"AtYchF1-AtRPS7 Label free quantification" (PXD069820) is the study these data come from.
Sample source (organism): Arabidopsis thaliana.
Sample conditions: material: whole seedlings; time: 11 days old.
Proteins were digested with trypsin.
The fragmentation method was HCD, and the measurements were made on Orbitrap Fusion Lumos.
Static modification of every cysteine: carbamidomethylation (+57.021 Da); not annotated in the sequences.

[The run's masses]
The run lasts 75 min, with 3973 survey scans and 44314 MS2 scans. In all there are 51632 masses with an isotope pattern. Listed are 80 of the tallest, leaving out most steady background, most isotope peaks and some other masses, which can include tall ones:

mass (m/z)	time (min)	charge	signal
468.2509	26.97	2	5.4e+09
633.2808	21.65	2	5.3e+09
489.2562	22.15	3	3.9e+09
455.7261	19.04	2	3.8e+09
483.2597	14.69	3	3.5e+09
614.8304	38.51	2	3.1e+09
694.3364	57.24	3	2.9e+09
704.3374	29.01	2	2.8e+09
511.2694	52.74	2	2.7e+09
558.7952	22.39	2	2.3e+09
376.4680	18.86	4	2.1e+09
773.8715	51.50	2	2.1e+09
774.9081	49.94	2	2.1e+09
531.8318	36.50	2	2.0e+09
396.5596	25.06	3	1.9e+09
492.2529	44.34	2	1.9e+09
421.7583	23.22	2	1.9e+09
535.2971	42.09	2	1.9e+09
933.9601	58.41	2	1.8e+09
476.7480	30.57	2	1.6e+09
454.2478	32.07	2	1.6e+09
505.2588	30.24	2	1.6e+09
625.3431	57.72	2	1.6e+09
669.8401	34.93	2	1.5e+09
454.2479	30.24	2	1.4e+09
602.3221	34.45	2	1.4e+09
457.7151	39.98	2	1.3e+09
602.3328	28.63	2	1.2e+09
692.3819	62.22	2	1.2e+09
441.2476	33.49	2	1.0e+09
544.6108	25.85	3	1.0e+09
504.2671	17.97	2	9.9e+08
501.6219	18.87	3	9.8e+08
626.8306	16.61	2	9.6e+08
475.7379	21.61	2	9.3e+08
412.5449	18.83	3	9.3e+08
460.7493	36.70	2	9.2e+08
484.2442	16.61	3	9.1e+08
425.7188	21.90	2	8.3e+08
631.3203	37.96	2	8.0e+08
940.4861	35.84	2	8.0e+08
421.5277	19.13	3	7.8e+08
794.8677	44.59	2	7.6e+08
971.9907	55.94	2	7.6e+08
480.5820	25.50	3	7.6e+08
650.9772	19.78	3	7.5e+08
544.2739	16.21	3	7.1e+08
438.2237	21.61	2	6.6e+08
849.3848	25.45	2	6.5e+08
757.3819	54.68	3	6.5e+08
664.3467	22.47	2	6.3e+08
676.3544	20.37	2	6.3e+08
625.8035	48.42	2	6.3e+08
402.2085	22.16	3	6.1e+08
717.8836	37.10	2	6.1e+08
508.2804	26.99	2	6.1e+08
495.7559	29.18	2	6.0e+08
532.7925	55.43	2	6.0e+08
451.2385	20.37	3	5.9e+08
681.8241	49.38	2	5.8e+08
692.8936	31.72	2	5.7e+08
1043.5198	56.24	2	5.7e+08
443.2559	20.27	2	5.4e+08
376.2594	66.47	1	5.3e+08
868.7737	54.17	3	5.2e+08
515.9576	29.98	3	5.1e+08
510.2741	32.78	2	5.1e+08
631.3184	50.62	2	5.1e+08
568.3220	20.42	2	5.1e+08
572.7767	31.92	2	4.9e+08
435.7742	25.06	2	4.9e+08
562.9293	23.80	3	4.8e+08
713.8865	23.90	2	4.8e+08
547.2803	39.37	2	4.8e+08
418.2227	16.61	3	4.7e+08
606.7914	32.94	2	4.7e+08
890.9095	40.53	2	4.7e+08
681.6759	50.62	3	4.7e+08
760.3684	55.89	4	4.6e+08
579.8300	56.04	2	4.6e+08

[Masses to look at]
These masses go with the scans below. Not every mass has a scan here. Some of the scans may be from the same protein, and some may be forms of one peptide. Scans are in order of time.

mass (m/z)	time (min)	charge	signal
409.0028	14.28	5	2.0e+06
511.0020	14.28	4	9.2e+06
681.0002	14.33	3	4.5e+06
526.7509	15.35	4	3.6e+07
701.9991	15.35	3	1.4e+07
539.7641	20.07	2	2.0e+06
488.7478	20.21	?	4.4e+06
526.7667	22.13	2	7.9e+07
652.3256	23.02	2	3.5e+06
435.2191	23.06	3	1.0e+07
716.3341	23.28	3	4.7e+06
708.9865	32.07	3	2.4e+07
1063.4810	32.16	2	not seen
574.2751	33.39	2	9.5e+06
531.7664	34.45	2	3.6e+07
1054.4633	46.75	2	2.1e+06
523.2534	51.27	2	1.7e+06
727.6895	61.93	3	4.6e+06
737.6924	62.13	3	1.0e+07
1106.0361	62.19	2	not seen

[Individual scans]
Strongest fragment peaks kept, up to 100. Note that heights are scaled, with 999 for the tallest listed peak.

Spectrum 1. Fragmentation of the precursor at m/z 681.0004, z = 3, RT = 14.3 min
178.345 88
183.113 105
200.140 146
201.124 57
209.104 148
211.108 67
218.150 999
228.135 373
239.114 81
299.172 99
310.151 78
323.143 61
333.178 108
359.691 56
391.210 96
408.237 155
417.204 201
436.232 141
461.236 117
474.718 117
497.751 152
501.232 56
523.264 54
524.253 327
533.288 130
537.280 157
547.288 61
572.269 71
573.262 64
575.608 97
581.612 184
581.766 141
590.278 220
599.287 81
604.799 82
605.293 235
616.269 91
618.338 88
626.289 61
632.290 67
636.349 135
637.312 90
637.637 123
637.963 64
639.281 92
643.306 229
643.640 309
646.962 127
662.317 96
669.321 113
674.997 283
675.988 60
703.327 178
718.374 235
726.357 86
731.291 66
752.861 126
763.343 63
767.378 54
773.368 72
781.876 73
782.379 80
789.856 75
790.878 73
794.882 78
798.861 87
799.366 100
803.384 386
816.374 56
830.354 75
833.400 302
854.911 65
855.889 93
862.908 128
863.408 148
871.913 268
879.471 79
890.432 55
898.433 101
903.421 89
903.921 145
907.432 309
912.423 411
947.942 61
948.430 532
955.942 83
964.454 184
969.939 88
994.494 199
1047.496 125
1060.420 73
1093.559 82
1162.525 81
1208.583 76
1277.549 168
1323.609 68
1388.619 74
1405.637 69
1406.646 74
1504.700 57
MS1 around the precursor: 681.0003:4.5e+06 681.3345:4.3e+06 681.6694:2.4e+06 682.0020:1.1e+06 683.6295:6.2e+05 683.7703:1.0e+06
Best candidate: INAHTVKDDVDDKEQDAK
ID confidence: high
Alternative assignments: n/a
From: TSA1-like protein (NAI2, Q9LSB4)
Fragment assignments:
200.140 → a2
201.124 → y2-17
209.104 → int. AH
211.108 → b2-17
218.150 → y2
228.135 → b2
239.114 → int. HT
299.172 → b3
310.151 → int. AHT
333.178 → y3
359.691 → y6^2
408.237 → a4
417.204 → y7^2
436.232 → b4
461.236 → y4
474.718 → y8^2
497.751 → b9^2
501.232 → int. DKEQ
524.253 → y9^2
537.280 → b5
547.288 → b10^2
572.269 → y5-18
581.612 → y15^3
581.766 → y10^2
590.278 → y5
604.799 → b11^2
605.293 → y16^3
618.338 → b6-18
636.349 → b6
639.281 → y11^2
643.306 → y17^3
643.640 → y17^3 isotope
662.317 → b12^2
674.997 → precursor-18^3
703.327 → y12^2
718.374 → y6
726.357 → b13^2
752.861 → y13^2
781.876 → b14-18^2
782.379 → b14-18^2 isotope
790.878 → b14^2
803.384 → y14^2
816.374 → y7-17
833.400 → y7
854.911 → b15^2
862.908 → y15-18^2
863.408 → y15-17^2
871.913 → y15^2
879.471 → b8
898.433 → y16-18^2
903.421 → b16-18^2
903.921 → b16-17^2
907.432 → y16^2
912.423 → b16^2
947.942 → b17^2
948.430 → y8
955.942 → y17-17^2
964.454 → y17^2
994.494 → b9
1047.496 → y9
1093.559 → b10
1162.525 → y10
1208.583 → b11
1277.549 → y11
1323.609 → b12
1388.619 → y12-17
1405.637 → y12
1406.646 → y12 isotope
1504.700 → y13

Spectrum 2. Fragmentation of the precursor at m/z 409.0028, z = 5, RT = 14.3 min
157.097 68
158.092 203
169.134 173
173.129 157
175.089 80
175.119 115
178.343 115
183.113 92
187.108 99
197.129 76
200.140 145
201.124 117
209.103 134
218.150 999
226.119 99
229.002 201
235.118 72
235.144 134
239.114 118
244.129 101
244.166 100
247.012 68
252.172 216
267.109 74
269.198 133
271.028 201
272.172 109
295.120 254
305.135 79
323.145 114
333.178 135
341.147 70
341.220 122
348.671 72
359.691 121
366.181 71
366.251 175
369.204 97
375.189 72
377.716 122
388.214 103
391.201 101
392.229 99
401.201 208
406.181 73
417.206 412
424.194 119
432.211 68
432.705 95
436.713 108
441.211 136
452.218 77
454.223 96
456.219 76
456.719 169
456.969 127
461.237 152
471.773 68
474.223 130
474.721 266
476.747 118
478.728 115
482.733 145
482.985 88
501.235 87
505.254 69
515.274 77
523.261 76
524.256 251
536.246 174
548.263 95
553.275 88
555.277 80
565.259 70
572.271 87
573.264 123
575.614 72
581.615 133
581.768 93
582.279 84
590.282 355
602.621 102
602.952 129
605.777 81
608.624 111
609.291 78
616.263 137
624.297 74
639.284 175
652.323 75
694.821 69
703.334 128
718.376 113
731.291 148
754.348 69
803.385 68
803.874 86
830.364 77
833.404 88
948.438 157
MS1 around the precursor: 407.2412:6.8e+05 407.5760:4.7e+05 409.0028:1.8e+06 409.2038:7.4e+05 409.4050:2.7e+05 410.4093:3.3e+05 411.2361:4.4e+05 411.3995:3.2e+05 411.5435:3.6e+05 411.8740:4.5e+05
The same neutral mass as scan 1, at another charge and at about the same time. Shared peaks include scan 1's y8, y8^2, y9^2, y10^2, y11^2, y12^2, y14^2 and y15^3.
Best candidate: INAHTVKDDVDDKEQDAK
ID confidence: high
Alternative assignments: n/a
From: TSA1-like protein (NAI2, Q9LSB4)
Fragment assignments:
200.140 → a2
201.124 → y2-17
218.150 → y2
323.145 → int. NAH
333.178 → y3
359.691 → y6^2
417.206 → y7^2
424.194 → int. NAHT
461.237 → y4
474.721 → y8^2
501.235 → int. DKEQ
524.256 → y9^2
572.271 → y5-18
573.264 → y5-17
581.615 → y15^3
581.768 → y10^2
590.282 → y5
608.624 → b16^3
639.284 → y11^2
694.821 → y12-17^2
703.334 → y12^2
718.376 → y6
803.385 → y14^2
833.404 → y7
948.438 → y8

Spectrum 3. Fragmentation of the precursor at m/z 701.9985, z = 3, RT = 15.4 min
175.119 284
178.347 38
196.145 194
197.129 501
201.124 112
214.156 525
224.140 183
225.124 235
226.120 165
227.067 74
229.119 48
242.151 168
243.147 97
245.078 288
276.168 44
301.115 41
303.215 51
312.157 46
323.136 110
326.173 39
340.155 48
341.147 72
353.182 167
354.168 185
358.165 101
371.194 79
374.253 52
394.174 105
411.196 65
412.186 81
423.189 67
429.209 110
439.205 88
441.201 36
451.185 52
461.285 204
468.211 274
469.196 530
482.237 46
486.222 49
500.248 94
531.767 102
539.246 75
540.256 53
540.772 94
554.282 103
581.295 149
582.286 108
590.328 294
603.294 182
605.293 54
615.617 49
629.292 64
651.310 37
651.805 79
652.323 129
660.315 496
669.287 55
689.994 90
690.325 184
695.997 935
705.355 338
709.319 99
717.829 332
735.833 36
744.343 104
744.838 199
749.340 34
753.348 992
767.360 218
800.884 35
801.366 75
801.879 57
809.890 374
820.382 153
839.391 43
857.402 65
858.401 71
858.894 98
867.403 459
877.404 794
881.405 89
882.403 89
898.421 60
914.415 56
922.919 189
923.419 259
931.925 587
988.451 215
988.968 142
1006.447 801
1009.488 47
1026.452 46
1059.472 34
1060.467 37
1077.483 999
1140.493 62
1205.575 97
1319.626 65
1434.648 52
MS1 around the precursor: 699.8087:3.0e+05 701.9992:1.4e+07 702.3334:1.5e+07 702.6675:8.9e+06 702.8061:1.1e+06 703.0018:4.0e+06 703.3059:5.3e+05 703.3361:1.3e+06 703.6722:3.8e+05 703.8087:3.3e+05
Best candidate: QLEDIADNKAEGDDESAKR
ID confidence: high
Alternative assignments: n/a
From: TSA1-like protein (NAI2, Q9LSB4)
Fragment assignments:
175.119 → y1
201.124 → int. DI-28
214.156 → a2
224.140 → b2-18
225.124 → b2-17
227.067 → int. ED-18
229.119 → int. DI
242.151 → b2
243.147 → int. NK
245.078 → int. ED
301.115 → int. ADN
303.215 → y2
353.182 → y6^2
354.168 → b3-17
358.165 → int. LED
371.194 → b3
374.253 → y3
429.209 → int. ADNK
439.205 → y8^2
461.285 → y4
468.211 → b4-18
469.196 → b4-17
486.222 → b4
539.246 → y10^2
540.772 → b10-18^2
581.295 → b5-18
590.328 → y5
603.294 → y11^2
605.293 → b11-18^2
651.310 → y12-18^2
651.805 → y12-17^2
660.315 → y12^2
695.997 → precursor-18^3
705.355 → y6
709.319 → y13-17^2
717.829 → y13^2
744.343 → y14-18^2
744.838 → y14-17^2
753.348 → y14^2
767.360 → b7-18
800.884 → y15-18^2
809.890 → y15^2
820.382 → y7
858.401 → y16-18^2
858.894 → y16-17^2
867.403 → y16^2
877.404 → y8
881.405 → b8-18
882.403 → b8-18 isotope
922.919 → y17-18^2
923.419 → y17-17^2
931.925 → y17^2
1006.447 → y9
1059.472 → y10-18
1060.467 → y10-17
1077.483 → y10
1205.575 → y11
1319.626 → y12
1434.648 → y13

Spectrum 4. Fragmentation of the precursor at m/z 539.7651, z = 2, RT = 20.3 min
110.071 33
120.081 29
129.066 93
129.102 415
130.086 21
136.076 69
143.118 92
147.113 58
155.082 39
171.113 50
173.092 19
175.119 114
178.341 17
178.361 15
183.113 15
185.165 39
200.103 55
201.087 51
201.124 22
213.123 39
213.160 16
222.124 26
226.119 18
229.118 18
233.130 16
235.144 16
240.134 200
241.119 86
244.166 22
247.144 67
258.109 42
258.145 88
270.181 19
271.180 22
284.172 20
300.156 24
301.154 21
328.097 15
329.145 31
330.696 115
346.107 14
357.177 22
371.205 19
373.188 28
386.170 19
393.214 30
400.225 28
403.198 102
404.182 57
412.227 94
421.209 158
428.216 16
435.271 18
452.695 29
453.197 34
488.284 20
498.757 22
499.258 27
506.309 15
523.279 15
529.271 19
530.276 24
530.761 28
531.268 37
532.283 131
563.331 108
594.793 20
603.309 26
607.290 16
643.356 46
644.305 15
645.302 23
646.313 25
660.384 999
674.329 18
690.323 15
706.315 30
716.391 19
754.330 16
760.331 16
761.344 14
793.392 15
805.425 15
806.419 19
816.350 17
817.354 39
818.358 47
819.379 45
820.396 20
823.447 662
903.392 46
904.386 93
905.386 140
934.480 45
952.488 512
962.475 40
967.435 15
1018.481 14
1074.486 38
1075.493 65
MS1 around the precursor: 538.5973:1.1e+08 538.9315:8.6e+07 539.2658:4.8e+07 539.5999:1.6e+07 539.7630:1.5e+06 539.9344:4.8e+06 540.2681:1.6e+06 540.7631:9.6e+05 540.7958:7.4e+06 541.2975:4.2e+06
Best candidate: QSM[+15.9949]LDAIER
ID confidence: fairly high
Alternative assignments: n/a
From: TSA1-like protein (NAI2, Q9LSB4)
Fragment assignments:
175.119 → y1
346.107 → b3-17
400.225 → y3-17
488.284 → y4
530.761 → precursor-18^2
603.309 → y5
716.391 → y6
Likely interfering peptide: AGAEVIGISGDDSASHK, 3+, precursor 538.60. Ions: b2 129.066, y1 147.113, b3 200.103, y2 284.172, b4 329.145, y3 371.205, b5 428.216, y5 529.271, y8 816.350

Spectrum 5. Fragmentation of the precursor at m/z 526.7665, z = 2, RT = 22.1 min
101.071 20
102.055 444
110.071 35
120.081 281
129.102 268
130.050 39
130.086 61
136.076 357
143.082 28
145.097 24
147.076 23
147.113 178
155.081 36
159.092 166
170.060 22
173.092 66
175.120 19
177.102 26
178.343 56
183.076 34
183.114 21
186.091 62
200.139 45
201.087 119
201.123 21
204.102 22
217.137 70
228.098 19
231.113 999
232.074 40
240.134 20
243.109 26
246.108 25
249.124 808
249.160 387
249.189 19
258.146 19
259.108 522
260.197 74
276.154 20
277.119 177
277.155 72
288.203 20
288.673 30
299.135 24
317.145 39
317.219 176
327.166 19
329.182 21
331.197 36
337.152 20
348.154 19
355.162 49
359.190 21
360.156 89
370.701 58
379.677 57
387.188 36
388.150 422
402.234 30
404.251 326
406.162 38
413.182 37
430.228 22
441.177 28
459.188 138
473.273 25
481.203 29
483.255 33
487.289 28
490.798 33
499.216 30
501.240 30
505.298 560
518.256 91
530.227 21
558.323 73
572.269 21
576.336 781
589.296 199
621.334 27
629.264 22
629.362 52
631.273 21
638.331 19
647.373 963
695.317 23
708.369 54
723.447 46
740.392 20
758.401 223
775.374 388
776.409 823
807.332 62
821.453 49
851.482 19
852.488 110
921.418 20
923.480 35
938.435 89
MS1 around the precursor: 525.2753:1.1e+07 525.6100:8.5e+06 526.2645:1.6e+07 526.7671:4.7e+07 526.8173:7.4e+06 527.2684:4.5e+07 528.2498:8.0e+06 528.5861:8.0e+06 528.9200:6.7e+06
Best candidate: EFEAATSGLK
ID confidence: high
Alternative assignments: n/a
From: TSA1-like protein (NAI2, Q9LSB4)
Fragment assignments:
102.055 → a1
120.081 → immonium F
129.102 → y1-18
130.086 → y1-17
143.082 → int. AA
145.097 → int. AT-28
147.113 → y1
155.081 → int. AT-18
173.092 → int. AT
183.076 → int. EA-18
201.087 → int. EA
228.098 → int. TSG-18
240.134 → int. SGL-18
246.108 → int. TSG
249.124 → a2
258.146 → int. SGL
259.108 → b2-18
260.197 → y2
277.119 → b2
288.673 → y6^2
317.145 → int. ATSG
317.219 → y3
348.154 → int. FEA
359.190 → int. TSGL
388.150 → b3-18
404.251 → y4
406.162 → b3
459.188 → b4-18
487.289 → y5-18
505.298 → y5
518.256 → precursor-17^2
530.227 → b5-18
558.323 → y6-18
576.336 → y6
629.362 → y7-18
631.273 → b6-18
647.373 → y7
758.401 → y8-18
776.409 → y8
923.480 → y9

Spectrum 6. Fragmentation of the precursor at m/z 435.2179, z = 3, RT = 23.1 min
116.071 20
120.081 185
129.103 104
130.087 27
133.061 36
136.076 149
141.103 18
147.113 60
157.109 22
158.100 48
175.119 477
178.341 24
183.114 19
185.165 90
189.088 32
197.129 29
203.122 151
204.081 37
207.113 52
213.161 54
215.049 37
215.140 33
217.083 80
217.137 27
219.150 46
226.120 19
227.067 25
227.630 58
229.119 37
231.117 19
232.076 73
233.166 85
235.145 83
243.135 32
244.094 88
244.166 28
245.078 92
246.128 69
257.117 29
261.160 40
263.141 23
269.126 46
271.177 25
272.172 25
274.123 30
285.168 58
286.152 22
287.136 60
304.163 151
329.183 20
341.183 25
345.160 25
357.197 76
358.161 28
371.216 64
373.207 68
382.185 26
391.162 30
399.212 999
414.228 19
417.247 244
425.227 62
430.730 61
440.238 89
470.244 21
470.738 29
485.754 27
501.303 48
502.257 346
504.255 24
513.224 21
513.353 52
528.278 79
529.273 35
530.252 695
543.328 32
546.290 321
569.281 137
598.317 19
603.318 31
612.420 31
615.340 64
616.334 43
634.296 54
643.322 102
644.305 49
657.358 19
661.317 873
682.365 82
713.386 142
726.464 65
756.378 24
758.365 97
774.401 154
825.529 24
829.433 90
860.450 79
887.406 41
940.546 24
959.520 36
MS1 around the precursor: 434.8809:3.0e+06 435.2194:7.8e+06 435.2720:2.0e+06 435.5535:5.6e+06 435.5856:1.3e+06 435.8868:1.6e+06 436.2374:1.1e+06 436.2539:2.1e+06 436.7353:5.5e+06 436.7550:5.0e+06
Best candidate: RQNMLDEIER
ID confidence: high
Alternative assignments: n/a
From: TSA1-like protein (NAI2, Q9LSB4)
Fragment assignments:
157.109 → y1-18
175.119 → y1
215.140 → int. EI-28
217.083 → int. DE-28
227.067 → int. DE-18
229.119 → int. LD
243.135 → int. EI
245.078 → int. DE
257.117 → b4-17^2
285.168 → b2
286.152 → y2-18
287.136 → y2-17
304.163 → y2
358.161 → int. LDE
371.216 → a3
382.185 → b3-17
399.212 → b3
417.247 → y3
502.257 → a4
513.224 → b4-17
528.278 → y4-18
530.252 → b4
546.290 → y4
661.317 → y5
758.365 → b6
774.401 → y6
887.406 → b7

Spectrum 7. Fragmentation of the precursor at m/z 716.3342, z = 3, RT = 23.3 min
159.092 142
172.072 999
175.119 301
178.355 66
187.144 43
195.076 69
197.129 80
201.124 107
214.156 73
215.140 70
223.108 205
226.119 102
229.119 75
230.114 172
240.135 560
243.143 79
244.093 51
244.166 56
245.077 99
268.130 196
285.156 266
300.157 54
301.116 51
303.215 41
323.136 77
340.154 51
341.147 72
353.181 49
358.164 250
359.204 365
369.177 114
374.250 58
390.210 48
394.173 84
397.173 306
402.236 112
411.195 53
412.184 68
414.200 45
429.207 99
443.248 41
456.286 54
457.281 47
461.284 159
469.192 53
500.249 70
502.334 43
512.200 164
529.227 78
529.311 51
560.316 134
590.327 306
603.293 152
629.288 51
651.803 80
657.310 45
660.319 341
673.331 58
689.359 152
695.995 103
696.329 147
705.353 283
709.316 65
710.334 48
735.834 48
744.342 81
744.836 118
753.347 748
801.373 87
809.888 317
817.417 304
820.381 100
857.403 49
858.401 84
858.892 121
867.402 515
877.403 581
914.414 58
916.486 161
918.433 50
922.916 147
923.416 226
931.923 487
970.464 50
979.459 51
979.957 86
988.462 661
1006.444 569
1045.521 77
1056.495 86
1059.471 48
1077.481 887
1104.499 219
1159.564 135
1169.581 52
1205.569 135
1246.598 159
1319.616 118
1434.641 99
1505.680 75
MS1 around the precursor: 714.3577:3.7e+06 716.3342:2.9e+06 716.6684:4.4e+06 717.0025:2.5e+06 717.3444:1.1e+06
Against scan 3, this peptide measures about 43.01 Da heavier. The peaks in common include that scan's y11^2, y12, y12^2, y13, y14^2, y15^2, y16^2 and y17^2. Moved by the same mass: that scan's b2 to 285.156, b3 to 414.200, b4 to 529.227.
Best candidate: [+43.0058]-QLEDIADNKAEGDDESAKR
ID confidence: medium
Alternative assignments: n/a
From: TSA1-like protein (NAI2, Q9LSB4), if the peptide is right
Fragment assignments:
172.072 → b1
175.119 → y1
201.124 → int. DI-28
229.119 → int. DI
243.143 → int. NK
245.077 → int. ED
268.130 → b2-17
285.156 → b2
300.157 → int. DIA
301.116 → int. ADN
303.215 → y2
340.154 → int. LED-18
353.181 → y6^2
358.164 → int. LED
374.250 → y3
397.173 → b3-17
414.200 → b3
429.207 → int. ADNK
461.284 → y4
512.200 → b4-17
529.227 → b4
590.327 → y5
603.293 → y11^2
651.803 → y12-17^2
660.319 → y12^2
705.353 → y6
709.316 → y13-17^2
710.334 → precursor-18^3
744.342 → y14-18^2
744.836 → y14-17^2
753.347 → y14^2
801.373 → y15-17^2
809.888 → y15^2
820.381 → y7
858.401 → y16-18^2
858.892 → y16-17^2
867.402 → y16^2
877.403 → y8
922.916 → y17-18^2
923.416 → y17-17^2
931.923 → y17^2
979.459 → y18-18^2
979.957 → y18-17^2
988.462 → y18^2
1006.444 → y9
1059.471 → y10-18
1077.481 → y10
1205.569 → y11
1319.616 → y12
1434.641 → y13
1505.680 → y14

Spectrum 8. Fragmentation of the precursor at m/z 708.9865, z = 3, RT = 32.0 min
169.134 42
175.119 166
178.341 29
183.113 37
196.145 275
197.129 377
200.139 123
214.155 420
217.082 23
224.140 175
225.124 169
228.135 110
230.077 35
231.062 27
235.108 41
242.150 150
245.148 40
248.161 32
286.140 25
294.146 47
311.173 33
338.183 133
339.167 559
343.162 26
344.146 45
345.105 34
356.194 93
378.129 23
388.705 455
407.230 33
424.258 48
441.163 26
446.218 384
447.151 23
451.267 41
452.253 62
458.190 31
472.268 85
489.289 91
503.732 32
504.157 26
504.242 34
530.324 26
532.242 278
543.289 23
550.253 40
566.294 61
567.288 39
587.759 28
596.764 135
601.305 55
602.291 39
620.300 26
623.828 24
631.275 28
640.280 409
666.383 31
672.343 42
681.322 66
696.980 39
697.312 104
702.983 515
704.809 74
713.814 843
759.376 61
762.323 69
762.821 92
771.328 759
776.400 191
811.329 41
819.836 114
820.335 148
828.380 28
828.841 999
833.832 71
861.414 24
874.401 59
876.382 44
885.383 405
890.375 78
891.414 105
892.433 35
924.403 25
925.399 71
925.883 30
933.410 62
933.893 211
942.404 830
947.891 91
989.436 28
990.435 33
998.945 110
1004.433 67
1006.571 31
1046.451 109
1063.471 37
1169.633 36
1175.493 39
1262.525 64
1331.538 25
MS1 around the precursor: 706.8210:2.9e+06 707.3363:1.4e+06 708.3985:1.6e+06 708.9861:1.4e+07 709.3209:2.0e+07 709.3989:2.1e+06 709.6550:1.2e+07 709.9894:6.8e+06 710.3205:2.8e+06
Best candidate: QLNLDDFSEGDDSAESARR
ID confidence: high
Alternative assignments: n/a
From: TSA1-like protein (NAI2, Q9LSB4)
Fragment assignments:
175.119 → y1
200.139 → int. LN-28
214.155 → a2
217.082 → int. SE
224.140 → b2-18
225.124 → b2-17
228.135 → int. LN
231.062 → int. DD
235.108 → int. FS
242.150 → b2
245.148 → y4^2
338.183 → b3-18
339.167 → b3-17
343.162 → int. NLD
344.146 → int. LDD
356.194 → b3
378.129 → int. DDF
388.705 → y7^2
446.218 → y8^2
451.267 → b4-18
452.253 → b4-17
458.190 → int. NLDD
472.268 → y4-17
489.289 → y4
503.732 → y9^2
532.242 → y10^2
566.294 → b5-18
587.759 → y11-18^2
596.764 → y11^2
601.305 → y5-17
631.275 → y12-18^2
640.280 → y12^2
672.343 → y6-17
681.322 → b6-18
702.983 → precursor-18^3
704.809 → y13-18^2
713.814 → y13^2
759.376 → y7-17
762.323 → y14-18^2
762.821 → y14-17^2
771.328 → y14^2
776.400 → y7
819.836 → y15-18^2
820.335 → y15-17^2
828.841 → y15^2
874.401 → y8-17
876.382 → y16-18^2
885.383 → y16^2
933.893 → y17-17^2
942.404 → y17^2
989.436 → y9-17
990.435 → y18-17^2
998.945 → y18^2
1046.451 → y10-17
1063.471 → y10
1175.493 → y11-17
1262.525 → y12-17
1331.538 → b12-18

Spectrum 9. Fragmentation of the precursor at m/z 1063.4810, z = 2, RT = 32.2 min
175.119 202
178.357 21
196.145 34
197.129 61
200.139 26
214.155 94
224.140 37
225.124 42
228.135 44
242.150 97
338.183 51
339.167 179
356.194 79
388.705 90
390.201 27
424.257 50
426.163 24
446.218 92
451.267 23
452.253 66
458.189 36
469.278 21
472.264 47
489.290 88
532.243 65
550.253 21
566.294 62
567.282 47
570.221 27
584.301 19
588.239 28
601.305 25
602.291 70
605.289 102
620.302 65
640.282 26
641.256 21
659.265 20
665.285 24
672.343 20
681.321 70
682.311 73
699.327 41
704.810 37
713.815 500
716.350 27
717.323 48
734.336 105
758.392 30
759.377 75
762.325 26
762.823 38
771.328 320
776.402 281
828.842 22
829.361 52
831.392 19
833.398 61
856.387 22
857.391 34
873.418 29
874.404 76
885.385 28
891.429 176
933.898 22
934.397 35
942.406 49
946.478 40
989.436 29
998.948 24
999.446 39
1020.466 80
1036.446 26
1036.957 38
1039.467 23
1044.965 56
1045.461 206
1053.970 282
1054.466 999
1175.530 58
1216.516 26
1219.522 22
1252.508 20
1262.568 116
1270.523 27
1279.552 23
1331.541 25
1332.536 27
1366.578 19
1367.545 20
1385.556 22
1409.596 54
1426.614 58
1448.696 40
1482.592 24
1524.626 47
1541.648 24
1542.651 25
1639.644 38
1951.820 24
Best candidate: QLNLDDFSEGDDSAESARR picked at isotope +1
ID confidence: high
Alternative assignments: n/a
From: TSA1-like protein (NAI2, Q9LSB4)
Fragment assignments:
175.119 → y1
200.139 → int. LN-28
214.155 → a2
224.140 → b2-18
225.124 → b2-17
228.135 → int. LN
242.150 → b2
338.183 → b3-18
339.167 → b3-17
356.194 → b3
451.267 → b4-18
452.253 → b4-17
458.189 → int. NLDD
469.278 → b4
472.264 → y4-17
489.290 → y4
532.243 → y10^2
566.294 → b5-18
567.282 → b5-17
584.301 → b5
601.305 → y5-17
640.282 → y12^2
672.343 → y6-17
681.321 → b6-18
682.311 → b6-17
699.327 → b6
704.810 → y13-18^2
713.815 → y13^2
758.392 → y7-18
759.377 → y7-17
762.325 → y14-18^2
762.823 → y14-18^2 isotope
771.328 → y14^2
776.402 → y7
828.842 → y15^2
873.418 → y8-18
874.404 → y8-17
885.385 → y16^2
891.429 → y8
933.898 → y17-17^2
934.397 → y17-17^2 isotope
942.406 → y17^2
989.436 → y9-17
998.948 → y18^2
999.446 → y18^2 isotope
1053.970 → precursor-18^2
1054.466 → precursor-17^2
1216.516 → b11-18
1279.552 → y12
1331.541 → b12-18
1332.536 → b12-17
1409.596 → y13-17
1426.614 → y13
1524.626 → y14-17
1541.648 → y14
1542.651 → y14 isotope
1639.644 → y15-17

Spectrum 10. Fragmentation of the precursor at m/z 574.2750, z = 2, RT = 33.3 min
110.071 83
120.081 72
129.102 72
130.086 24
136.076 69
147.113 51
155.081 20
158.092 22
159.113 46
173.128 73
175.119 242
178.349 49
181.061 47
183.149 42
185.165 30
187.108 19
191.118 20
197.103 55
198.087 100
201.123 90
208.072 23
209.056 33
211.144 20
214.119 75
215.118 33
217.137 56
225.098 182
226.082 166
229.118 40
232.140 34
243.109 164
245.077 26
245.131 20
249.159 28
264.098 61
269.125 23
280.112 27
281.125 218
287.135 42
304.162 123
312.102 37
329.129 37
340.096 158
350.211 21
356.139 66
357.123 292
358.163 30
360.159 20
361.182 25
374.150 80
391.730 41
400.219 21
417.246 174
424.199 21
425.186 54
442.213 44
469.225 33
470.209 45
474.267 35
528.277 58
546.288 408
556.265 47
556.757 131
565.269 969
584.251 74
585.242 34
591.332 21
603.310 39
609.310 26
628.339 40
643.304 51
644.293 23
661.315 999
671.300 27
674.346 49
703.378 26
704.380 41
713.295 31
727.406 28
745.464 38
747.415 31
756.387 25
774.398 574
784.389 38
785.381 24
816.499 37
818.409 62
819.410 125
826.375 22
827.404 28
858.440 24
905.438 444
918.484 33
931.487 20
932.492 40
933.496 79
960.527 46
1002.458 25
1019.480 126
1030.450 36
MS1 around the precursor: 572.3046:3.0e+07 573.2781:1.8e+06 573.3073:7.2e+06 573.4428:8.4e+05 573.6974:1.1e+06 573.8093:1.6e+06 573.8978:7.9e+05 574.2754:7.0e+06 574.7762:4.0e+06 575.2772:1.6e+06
Compared with scan 6, the neutral mass is about 156.10 Da lighter. Recurring here: scan 6's y1, y2, y3, y4, y5 and y6. Moved by the same mass: that scan's b3 to 243.109 (b2 here), b4 to 374.150 (b3 here).
Best candidate: QNMLDEIER
ID confidence: high
Alternative assignments: n/a
From: TSA1-like protein (NAI2, Q9LSB4)
Fragment assignments:
158.092 → y1-17
175.119 → y1
201.123 → int. LD-28
217.137 → int. ML-28
225.098 → b2-18
226.082 → b2-17
229.118 → int. LD
243.109 → b2
245.077 → int. DE
245.131 → int. ML
287.135 → y2-17
304.162 → y2
356.139 → b3-18
357.123 → b3-17
358.163 → int. LDE
360.159 → int. MLD
374.150 → b3
400.219 → y3-17
417.246 → y3
469.225 → b4-18
470.209 → b4-17
528.277 → y4-18
546.288 → y4
565.269 → precursor-18^2
584.251 → b5-18
643.304 → y5-18
644.293 → y5-17
661.315 → y5
713.295 → b6-18
756.387 → y6-18
774.398 → y6
826.375 → b7-18
905.438 → y7
1002.458 → y8-17
1019.480 → y8

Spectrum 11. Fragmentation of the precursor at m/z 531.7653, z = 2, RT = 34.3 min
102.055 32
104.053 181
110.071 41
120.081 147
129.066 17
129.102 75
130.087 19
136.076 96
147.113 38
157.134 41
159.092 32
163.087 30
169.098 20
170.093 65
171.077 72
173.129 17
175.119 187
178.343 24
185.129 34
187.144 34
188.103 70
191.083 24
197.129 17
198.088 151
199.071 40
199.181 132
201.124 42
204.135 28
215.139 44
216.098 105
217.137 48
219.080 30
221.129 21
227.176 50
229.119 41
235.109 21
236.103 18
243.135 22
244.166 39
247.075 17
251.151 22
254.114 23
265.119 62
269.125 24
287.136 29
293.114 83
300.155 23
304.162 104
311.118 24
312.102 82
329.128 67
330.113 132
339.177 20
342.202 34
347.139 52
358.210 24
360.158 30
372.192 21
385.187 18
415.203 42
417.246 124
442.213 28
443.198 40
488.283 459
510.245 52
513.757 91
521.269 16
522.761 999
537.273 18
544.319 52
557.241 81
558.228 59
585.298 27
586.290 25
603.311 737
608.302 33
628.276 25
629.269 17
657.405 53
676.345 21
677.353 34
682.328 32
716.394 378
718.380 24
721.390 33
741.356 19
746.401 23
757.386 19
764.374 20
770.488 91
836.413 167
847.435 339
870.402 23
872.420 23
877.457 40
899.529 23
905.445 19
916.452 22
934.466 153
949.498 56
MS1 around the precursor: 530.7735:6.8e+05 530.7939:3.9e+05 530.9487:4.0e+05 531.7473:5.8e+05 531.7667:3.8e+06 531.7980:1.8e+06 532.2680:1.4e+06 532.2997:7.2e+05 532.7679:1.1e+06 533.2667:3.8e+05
Compared with scan 4, the neutral mass is about 16.00 Da lighter. Recurring here: that scan's y1, y4, y5 and y6.
Best candidate: QSMLDAIER
ID confidence: high
Alternative assignments: n/a
From: TSA1-like protein (NAI2, Q9LSB4)
Fragment assignments:
102.055 → immonium E
104.053 → immonium M
157.134 → int. AI-28
175.119 → y1
185.129 → int. AI
188.103 → a2
198.088 → b2-18
199.071 → b2-17
201.124 → int. LD-28
215.139 → int. IE-28
216.098 → b2
219.080 → int. SM
229.119 → int. LD
243.135 → int. IE
287.136 → y2-17
300.155 → int. LDA
304.162 → y2
329.128 → b3-18
330.113 → b3-17
347.139 → b3
360.158 → int. MLD
417.246 → y3
442.213 → b4-18
443.198 → b4-17
488.283 → y4
522.761 → precursor-18^2
557.241 → b5-18
558.228 → b5-17
585.298 → y5-18
586.290 → y5-17
603.311 → y5
628.276 → b6-18
716.394 → y6
741.356 → b7-18
847.435 → y7
870.402 → b8-18
916.452 → y8-18
934.466 → y8
Likely interfering peptide: YELLLQQR, 2+, precursor 531.80. Ions: b2 293.114, y4 544.319, y5 657.405, y6 770.488, y7 899.529

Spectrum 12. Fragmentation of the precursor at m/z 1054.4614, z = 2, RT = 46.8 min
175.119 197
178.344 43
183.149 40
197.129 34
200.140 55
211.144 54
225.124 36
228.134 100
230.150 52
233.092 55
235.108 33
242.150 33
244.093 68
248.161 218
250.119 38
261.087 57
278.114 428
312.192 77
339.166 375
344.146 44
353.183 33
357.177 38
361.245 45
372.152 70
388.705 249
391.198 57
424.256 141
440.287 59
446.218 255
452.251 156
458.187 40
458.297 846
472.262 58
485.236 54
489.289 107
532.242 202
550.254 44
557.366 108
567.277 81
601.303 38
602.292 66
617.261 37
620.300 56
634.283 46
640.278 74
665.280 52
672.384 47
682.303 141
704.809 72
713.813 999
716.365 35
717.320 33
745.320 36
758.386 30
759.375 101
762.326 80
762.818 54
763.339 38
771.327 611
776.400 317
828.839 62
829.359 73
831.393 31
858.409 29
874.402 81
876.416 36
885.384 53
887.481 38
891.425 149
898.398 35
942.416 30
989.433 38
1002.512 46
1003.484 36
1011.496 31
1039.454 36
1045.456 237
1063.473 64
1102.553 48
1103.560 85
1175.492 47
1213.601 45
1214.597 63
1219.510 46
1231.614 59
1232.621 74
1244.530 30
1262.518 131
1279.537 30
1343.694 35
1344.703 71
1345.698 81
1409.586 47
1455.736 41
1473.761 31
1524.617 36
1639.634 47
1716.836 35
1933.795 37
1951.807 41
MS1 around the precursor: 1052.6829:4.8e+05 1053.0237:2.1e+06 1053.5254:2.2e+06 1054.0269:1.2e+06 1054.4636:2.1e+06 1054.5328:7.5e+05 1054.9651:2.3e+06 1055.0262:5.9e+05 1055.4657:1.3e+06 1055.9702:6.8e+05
Relative to scan 8, this peptide measures about 17.03 Da lighter. Shared peaks include scan 8's y10, y10^2, y12^2, y13^2, y14^2, y15^2, y16^2 and y17^2. Shifted by that mass: scan 8's b2 to 225.124, b3 to 339.166.
Best candidate: [-17.0265]-QLNLDDFSEGDDSAESARR
ID confidence: high
Alternative assignments: n/a
From: TSA1-like protein (NAI2, Q9LSB4)
Fragment assignments:
175.119 → y1
197.129 → a2
200.140 → int. LN-28
225.124 → b2
228.134 → int. LN
235.108 → int. FS
339.166 → b3
344.146 → int. LDD
424.256 → a4
452.251 → b4
458.187 → int. NLDD
472.262 → y4-17
489.289 → y4
532.242 → y10^2
550.254 → b5-17
567.277 → b5
601.303 → y5-17
640.278 → y12^2
665.280 → b6-17
682.303 → b6
704.809 → y13-18^2
713.813 → y13^2
758.386 → y7-18
759.375 → y7-17
762.326 → y14-18^2
762.818 → y14-17^2
771.327 → y14^2
776.400 → y7
828.839 → y15^2
874.402 → y8-17
885.384 → y16^2
891.425 → y8
898.398 → b8-18
942.416 → y17^2
989.433 → y9-17
1045.456 → b9
1063.473 → y10
1175.492 → y11-17
1262.518 → y12-17
1279.537 → y12
1409.586 → y13-17
1524.617 → y14-17
1639.634 → y15-17
1933.795 → b18

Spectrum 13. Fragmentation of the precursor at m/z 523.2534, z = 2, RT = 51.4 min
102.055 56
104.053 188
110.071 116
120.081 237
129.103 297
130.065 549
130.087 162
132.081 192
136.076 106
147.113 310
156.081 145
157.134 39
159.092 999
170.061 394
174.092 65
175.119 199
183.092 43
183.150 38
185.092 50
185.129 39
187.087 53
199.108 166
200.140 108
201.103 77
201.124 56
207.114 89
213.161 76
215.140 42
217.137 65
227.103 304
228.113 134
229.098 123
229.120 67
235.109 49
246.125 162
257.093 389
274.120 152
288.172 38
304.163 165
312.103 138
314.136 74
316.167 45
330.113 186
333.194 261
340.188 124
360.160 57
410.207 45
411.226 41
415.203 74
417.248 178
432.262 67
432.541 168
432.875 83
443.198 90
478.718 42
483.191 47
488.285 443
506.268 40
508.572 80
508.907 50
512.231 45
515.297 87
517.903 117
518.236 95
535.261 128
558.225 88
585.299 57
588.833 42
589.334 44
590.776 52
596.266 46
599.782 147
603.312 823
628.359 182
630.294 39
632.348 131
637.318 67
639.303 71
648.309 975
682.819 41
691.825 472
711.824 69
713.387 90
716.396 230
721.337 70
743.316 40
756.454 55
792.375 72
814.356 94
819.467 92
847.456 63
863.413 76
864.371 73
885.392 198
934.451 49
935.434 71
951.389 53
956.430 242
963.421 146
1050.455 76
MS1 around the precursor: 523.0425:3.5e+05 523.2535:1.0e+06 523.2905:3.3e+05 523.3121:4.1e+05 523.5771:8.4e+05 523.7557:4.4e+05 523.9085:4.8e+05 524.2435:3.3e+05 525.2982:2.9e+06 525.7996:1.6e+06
Against scan 11, this peptide measures about 17.02 Da lighter. Shared peaks include that scan's y1, y2, y3, y4, y5 and y6. Shifted by that mass: scan 11's b3 to 330.113.
Best candidate: [-17.0265]-QSMLDAIER
ID confidence: high
Alternative assignments: n/a
From: TSA1-like protein (NAI2, Q9LSB4)
Fragment assignments:
102.055 → immonium E
104.053 → immonium M
175.119 → y1
304.163 → y2
312.103 → b3-18
330.113 → b3
415.203 → a4
417.248 → y3
443.198 → b4
488.285 → y4
558.225 → b5
585.299 → y5-18
603.312 → y5
716.396 → y6

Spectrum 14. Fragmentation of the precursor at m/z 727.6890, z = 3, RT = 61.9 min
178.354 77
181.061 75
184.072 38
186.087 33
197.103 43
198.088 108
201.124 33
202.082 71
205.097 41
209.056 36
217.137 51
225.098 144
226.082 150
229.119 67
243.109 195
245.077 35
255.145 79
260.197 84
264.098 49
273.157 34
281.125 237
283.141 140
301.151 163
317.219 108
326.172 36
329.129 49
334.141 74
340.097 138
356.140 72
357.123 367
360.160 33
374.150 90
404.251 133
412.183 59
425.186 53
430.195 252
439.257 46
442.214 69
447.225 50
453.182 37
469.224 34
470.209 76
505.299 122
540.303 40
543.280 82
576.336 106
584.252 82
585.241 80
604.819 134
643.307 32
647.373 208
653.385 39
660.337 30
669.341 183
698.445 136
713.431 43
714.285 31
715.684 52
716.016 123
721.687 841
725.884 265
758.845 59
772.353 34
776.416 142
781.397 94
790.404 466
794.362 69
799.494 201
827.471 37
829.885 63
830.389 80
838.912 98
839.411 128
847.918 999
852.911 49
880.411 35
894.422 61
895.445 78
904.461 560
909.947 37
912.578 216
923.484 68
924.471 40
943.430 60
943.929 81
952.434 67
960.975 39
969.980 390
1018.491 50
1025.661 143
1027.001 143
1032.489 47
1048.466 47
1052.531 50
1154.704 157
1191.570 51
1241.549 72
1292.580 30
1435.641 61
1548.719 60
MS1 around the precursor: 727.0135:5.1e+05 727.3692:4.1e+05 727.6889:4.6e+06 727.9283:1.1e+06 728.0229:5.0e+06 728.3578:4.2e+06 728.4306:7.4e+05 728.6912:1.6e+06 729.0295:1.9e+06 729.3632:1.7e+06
Relative to scan 5, this peptide measures about 1128.53 Da heavier. Recurring here: scan 5's y2, y3, y4, y5, y6, y7, y8 and y9.
Best candidate: QNMLDEIEREFEAATSGLK
ID confidence: high
Alternative assignments: n/a
From: TSA1-like protein (NAI2, Q9LSB4)
Fragment assignments:
201.124 → int. LD-28
225.098 → b2-18
226.082 → b2-17
229.119 → int. LD
243.109 → b2
245.077 → int. DE
260.197 → y2
317.219 → y3
356.140 → b3-18
357.123 → b3-17
360.160 → int. MLD
374.150 → b3
404.251 → y4
469.224 → b4-18
470.209 → b4-17
505.299 → y5
576.336 → y6
584.252 → b5-18
585.241 → b5-17
604.819 → y11^2
647.373 → y7
660.337 → y12-18^2
669.341 → y12^2
714.285 → b6-17
721.687 → precursor-18^3
725.884 → y13^2
758.845 → b12-18^2
776.416 → y8
781.397 → y14-18^2
790.404 → y14^2
794.362 → b13-18^2
829.885 → b14-18^2
830.389 → b14-18^2 isotope
838.912 → y15-18^2
839.411 → y15-17^2
847.918 → y15^2
880.411 → b15-18^2
904.461 → y16^2
923.484 → y9
952.434 → b17-18^2
960.975 → y17-18^2
969.980 → y17^2
1018.491 → y18-17^2
1027.001 → y18^2
1052.531 → y10
1241.549 → b10-17

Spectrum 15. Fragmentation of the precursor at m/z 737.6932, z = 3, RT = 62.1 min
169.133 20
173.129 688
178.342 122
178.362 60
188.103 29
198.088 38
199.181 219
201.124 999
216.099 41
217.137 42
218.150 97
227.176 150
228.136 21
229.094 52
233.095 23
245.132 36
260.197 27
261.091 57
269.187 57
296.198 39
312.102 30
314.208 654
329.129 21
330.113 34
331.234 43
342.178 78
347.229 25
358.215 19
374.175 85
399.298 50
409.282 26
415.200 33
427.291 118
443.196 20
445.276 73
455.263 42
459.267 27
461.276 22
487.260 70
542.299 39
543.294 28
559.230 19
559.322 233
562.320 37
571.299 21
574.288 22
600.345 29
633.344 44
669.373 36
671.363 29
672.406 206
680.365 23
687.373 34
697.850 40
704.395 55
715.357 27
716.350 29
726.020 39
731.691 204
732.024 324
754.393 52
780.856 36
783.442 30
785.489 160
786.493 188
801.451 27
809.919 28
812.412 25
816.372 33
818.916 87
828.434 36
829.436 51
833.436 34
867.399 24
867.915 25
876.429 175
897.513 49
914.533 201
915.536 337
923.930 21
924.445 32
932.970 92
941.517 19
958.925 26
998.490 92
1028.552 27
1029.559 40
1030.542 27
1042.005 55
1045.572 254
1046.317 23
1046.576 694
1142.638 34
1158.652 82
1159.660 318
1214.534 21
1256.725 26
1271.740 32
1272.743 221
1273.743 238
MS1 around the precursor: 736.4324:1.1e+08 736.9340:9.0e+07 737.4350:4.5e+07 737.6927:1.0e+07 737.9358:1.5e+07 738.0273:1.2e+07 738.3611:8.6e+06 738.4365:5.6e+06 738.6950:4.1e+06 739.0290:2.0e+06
Best candidate: QSMLDEIEREFEAATNSLK
ID confidence: high
Alternative assignments: n/a
From: TSA1-like protein (NAI2, Q9LSB4)
Fragment assignments:
188.103 → a2
198.088 → b2-18
216.099 → b2
260.197 → y2
329.129 → b3-18
330.113 → b3-17
347.229 → y3
443.196 → b4-17
461.276 → y4
562.320 → y5
687.373 → y7-17
697.850 → y12^2
704.395 → y7
731.691 → precursor-18^3
732.024 → precursor-17^3
754.393 → y13^2
780.856 → b13-18^2
816.372 → b14-18^2
818.916 → y14^2
833.436 → y8
867.915 → y15-17^2
876.429 → y15^2
932.970 → y16^2
998.490 → y17^2
1042.005 → y18^2
1214.534 → b10-17
Likely interfering peptide: TVLIMELINNIAK, 2+, precursor 736.43. Ions: b2 201.124, y2 218.150, b3 314.208, y3 331.234, b4 427.291, y4 445.276, y5 559.322, y6 672.406, y7 785.489, y8 914.533, y9 1045.572, y10 1158.652, y11 1271.740

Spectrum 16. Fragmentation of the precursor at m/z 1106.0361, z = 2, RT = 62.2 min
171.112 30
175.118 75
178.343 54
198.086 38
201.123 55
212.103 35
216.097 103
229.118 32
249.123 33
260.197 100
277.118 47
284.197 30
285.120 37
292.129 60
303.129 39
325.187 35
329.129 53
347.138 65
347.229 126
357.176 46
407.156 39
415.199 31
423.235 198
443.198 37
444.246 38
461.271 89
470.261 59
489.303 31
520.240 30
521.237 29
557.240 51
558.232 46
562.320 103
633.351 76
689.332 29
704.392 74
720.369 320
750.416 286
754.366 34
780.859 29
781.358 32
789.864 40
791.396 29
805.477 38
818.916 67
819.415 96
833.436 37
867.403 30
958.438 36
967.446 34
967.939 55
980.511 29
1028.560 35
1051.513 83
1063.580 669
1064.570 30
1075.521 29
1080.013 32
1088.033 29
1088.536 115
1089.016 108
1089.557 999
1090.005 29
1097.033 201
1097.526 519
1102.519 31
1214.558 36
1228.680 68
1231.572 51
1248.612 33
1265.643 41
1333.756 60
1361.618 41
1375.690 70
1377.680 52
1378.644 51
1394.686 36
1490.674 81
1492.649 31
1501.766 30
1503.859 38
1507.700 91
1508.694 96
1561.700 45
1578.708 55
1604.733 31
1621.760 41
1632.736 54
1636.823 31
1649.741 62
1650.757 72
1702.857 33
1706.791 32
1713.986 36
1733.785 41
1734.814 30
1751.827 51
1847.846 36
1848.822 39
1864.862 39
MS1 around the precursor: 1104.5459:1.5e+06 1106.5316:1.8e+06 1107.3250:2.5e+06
Same neutral mass as scan 15, at another charge and at about the same time. Recurring here: scan 15's b2, y2, y3, y4, y5, y7, y8 and y14^2.
Best candidate: QSMLDEIEREFEAATNSLK
ID confidence: high
Alternative assignments: n/a
From: TSA1-like protein (NAI2, Q9LSB4)
Fragment assignments:
198.086 → b2-18
216.097 → b2
260.197 → y2
285.120 → int. TNS-18
303.129 → int. TNS
329.129 → b3-18
347.138 → b3
347.229 → y3
443.198 → b4-17
444.246 → y4-17
461.271 → y4
557.240 → b5-18
558.232 → b5-17
562.320 → y5
633.351 → y6
689.332 → y12-17^2
704.392 → y7
780.859 → b13-18^2
781.358 → b13-17^2
789.864 → b13^2
818.916 → y14^2
819.415 → y14^2 isotope
833.436 → y8
867.403 → b15-17^2
967.446 → b17-18^2
967.939 → b17-17^2
980.511 → y9
1097.033 → precursor-18^2
1097.526 → precursor-17^2
1102.519 → b9
1214.558 → b10-17
1231.572 → b10
1248.612 → y11-17
1265.643 → y11
1361.618 → b11-17
1377.680 → y12-17
1378.644 → b11
1394.686 → y12
1490.674 → b12-17
1507.700 → b12
1508.694 → b12 isotope
1561.700 → b13-17
1578.708 → b13
1621.760 → a14
1632.736 → b14-17
1636.823 → y14
1649.741 → b14
1650.757 → b14 isotope
1733.785 → b15-17
1734.814 → y15-17
1751.827 → y15
1864.862 → b16

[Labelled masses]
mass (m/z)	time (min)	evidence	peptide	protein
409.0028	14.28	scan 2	INAHTVKDDVDDKEQDAK	NAI2
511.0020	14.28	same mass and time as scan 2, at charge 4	INAHTVKDDVDDKEQDAK	NAI2
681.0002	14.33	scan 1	INAHTVKDDVDDKEQDAK	NAI2
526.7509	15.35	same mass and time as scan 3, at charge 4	QLEDIADNKAEGDDESAKR	NAI2
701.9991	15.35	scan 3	QLEDIADNKAEGDDESAKR	NAI2
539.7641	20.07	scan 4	QSM[+15.9949]LDAIER	NAI2
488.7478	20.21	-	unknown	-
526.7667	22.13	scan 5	EFEAATSGLK	NAI2
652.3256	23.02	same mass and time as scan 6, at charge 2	RQNMLDEIER	NAI2
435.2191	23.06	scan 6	RQNMLDEIER	NAI2
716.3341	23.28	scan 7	[+43.0058]-QLEDIADNKAEGDDESAKR (uncertain)	NAI2, if the peptide is right
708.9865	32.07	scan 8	QLNLDDFSEGDDSAESARR	NAI2
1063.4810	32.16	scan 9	QLNLDDFSEGDDSAESARR picked at isotope +1	NAI2
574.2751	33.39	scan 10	QNMLDEIER	NAI2
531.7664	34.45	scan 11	QSMLDAIER	NAI2
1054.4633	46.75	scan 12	[-17.0265]-QLNLDDFSEGDDSAESARR	NAI2
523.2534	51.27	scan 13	[-17.0265]-QSMLDAIER	NAI2
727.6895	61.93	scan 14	QNMLDEIEREFEAATSGLK	NAI2
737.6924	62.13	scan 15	QSMLDEIEREFEAATNSLK	NAI2
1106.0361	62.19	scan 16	QSMLDEIEREFEAATNSLK	NAI2

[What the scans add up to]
- Scans 1, 2, 3, 4, 5, 6, 8, 9, 10, 11, 12, 13, 14, 15 and 16: 9 peptides of TSA1-like protein (NAI2, Q9LSB4). These scans cover residues 261-280, 284-301, 303-311 and 322-378 of its 772 residues. Scan 7 may belong here too.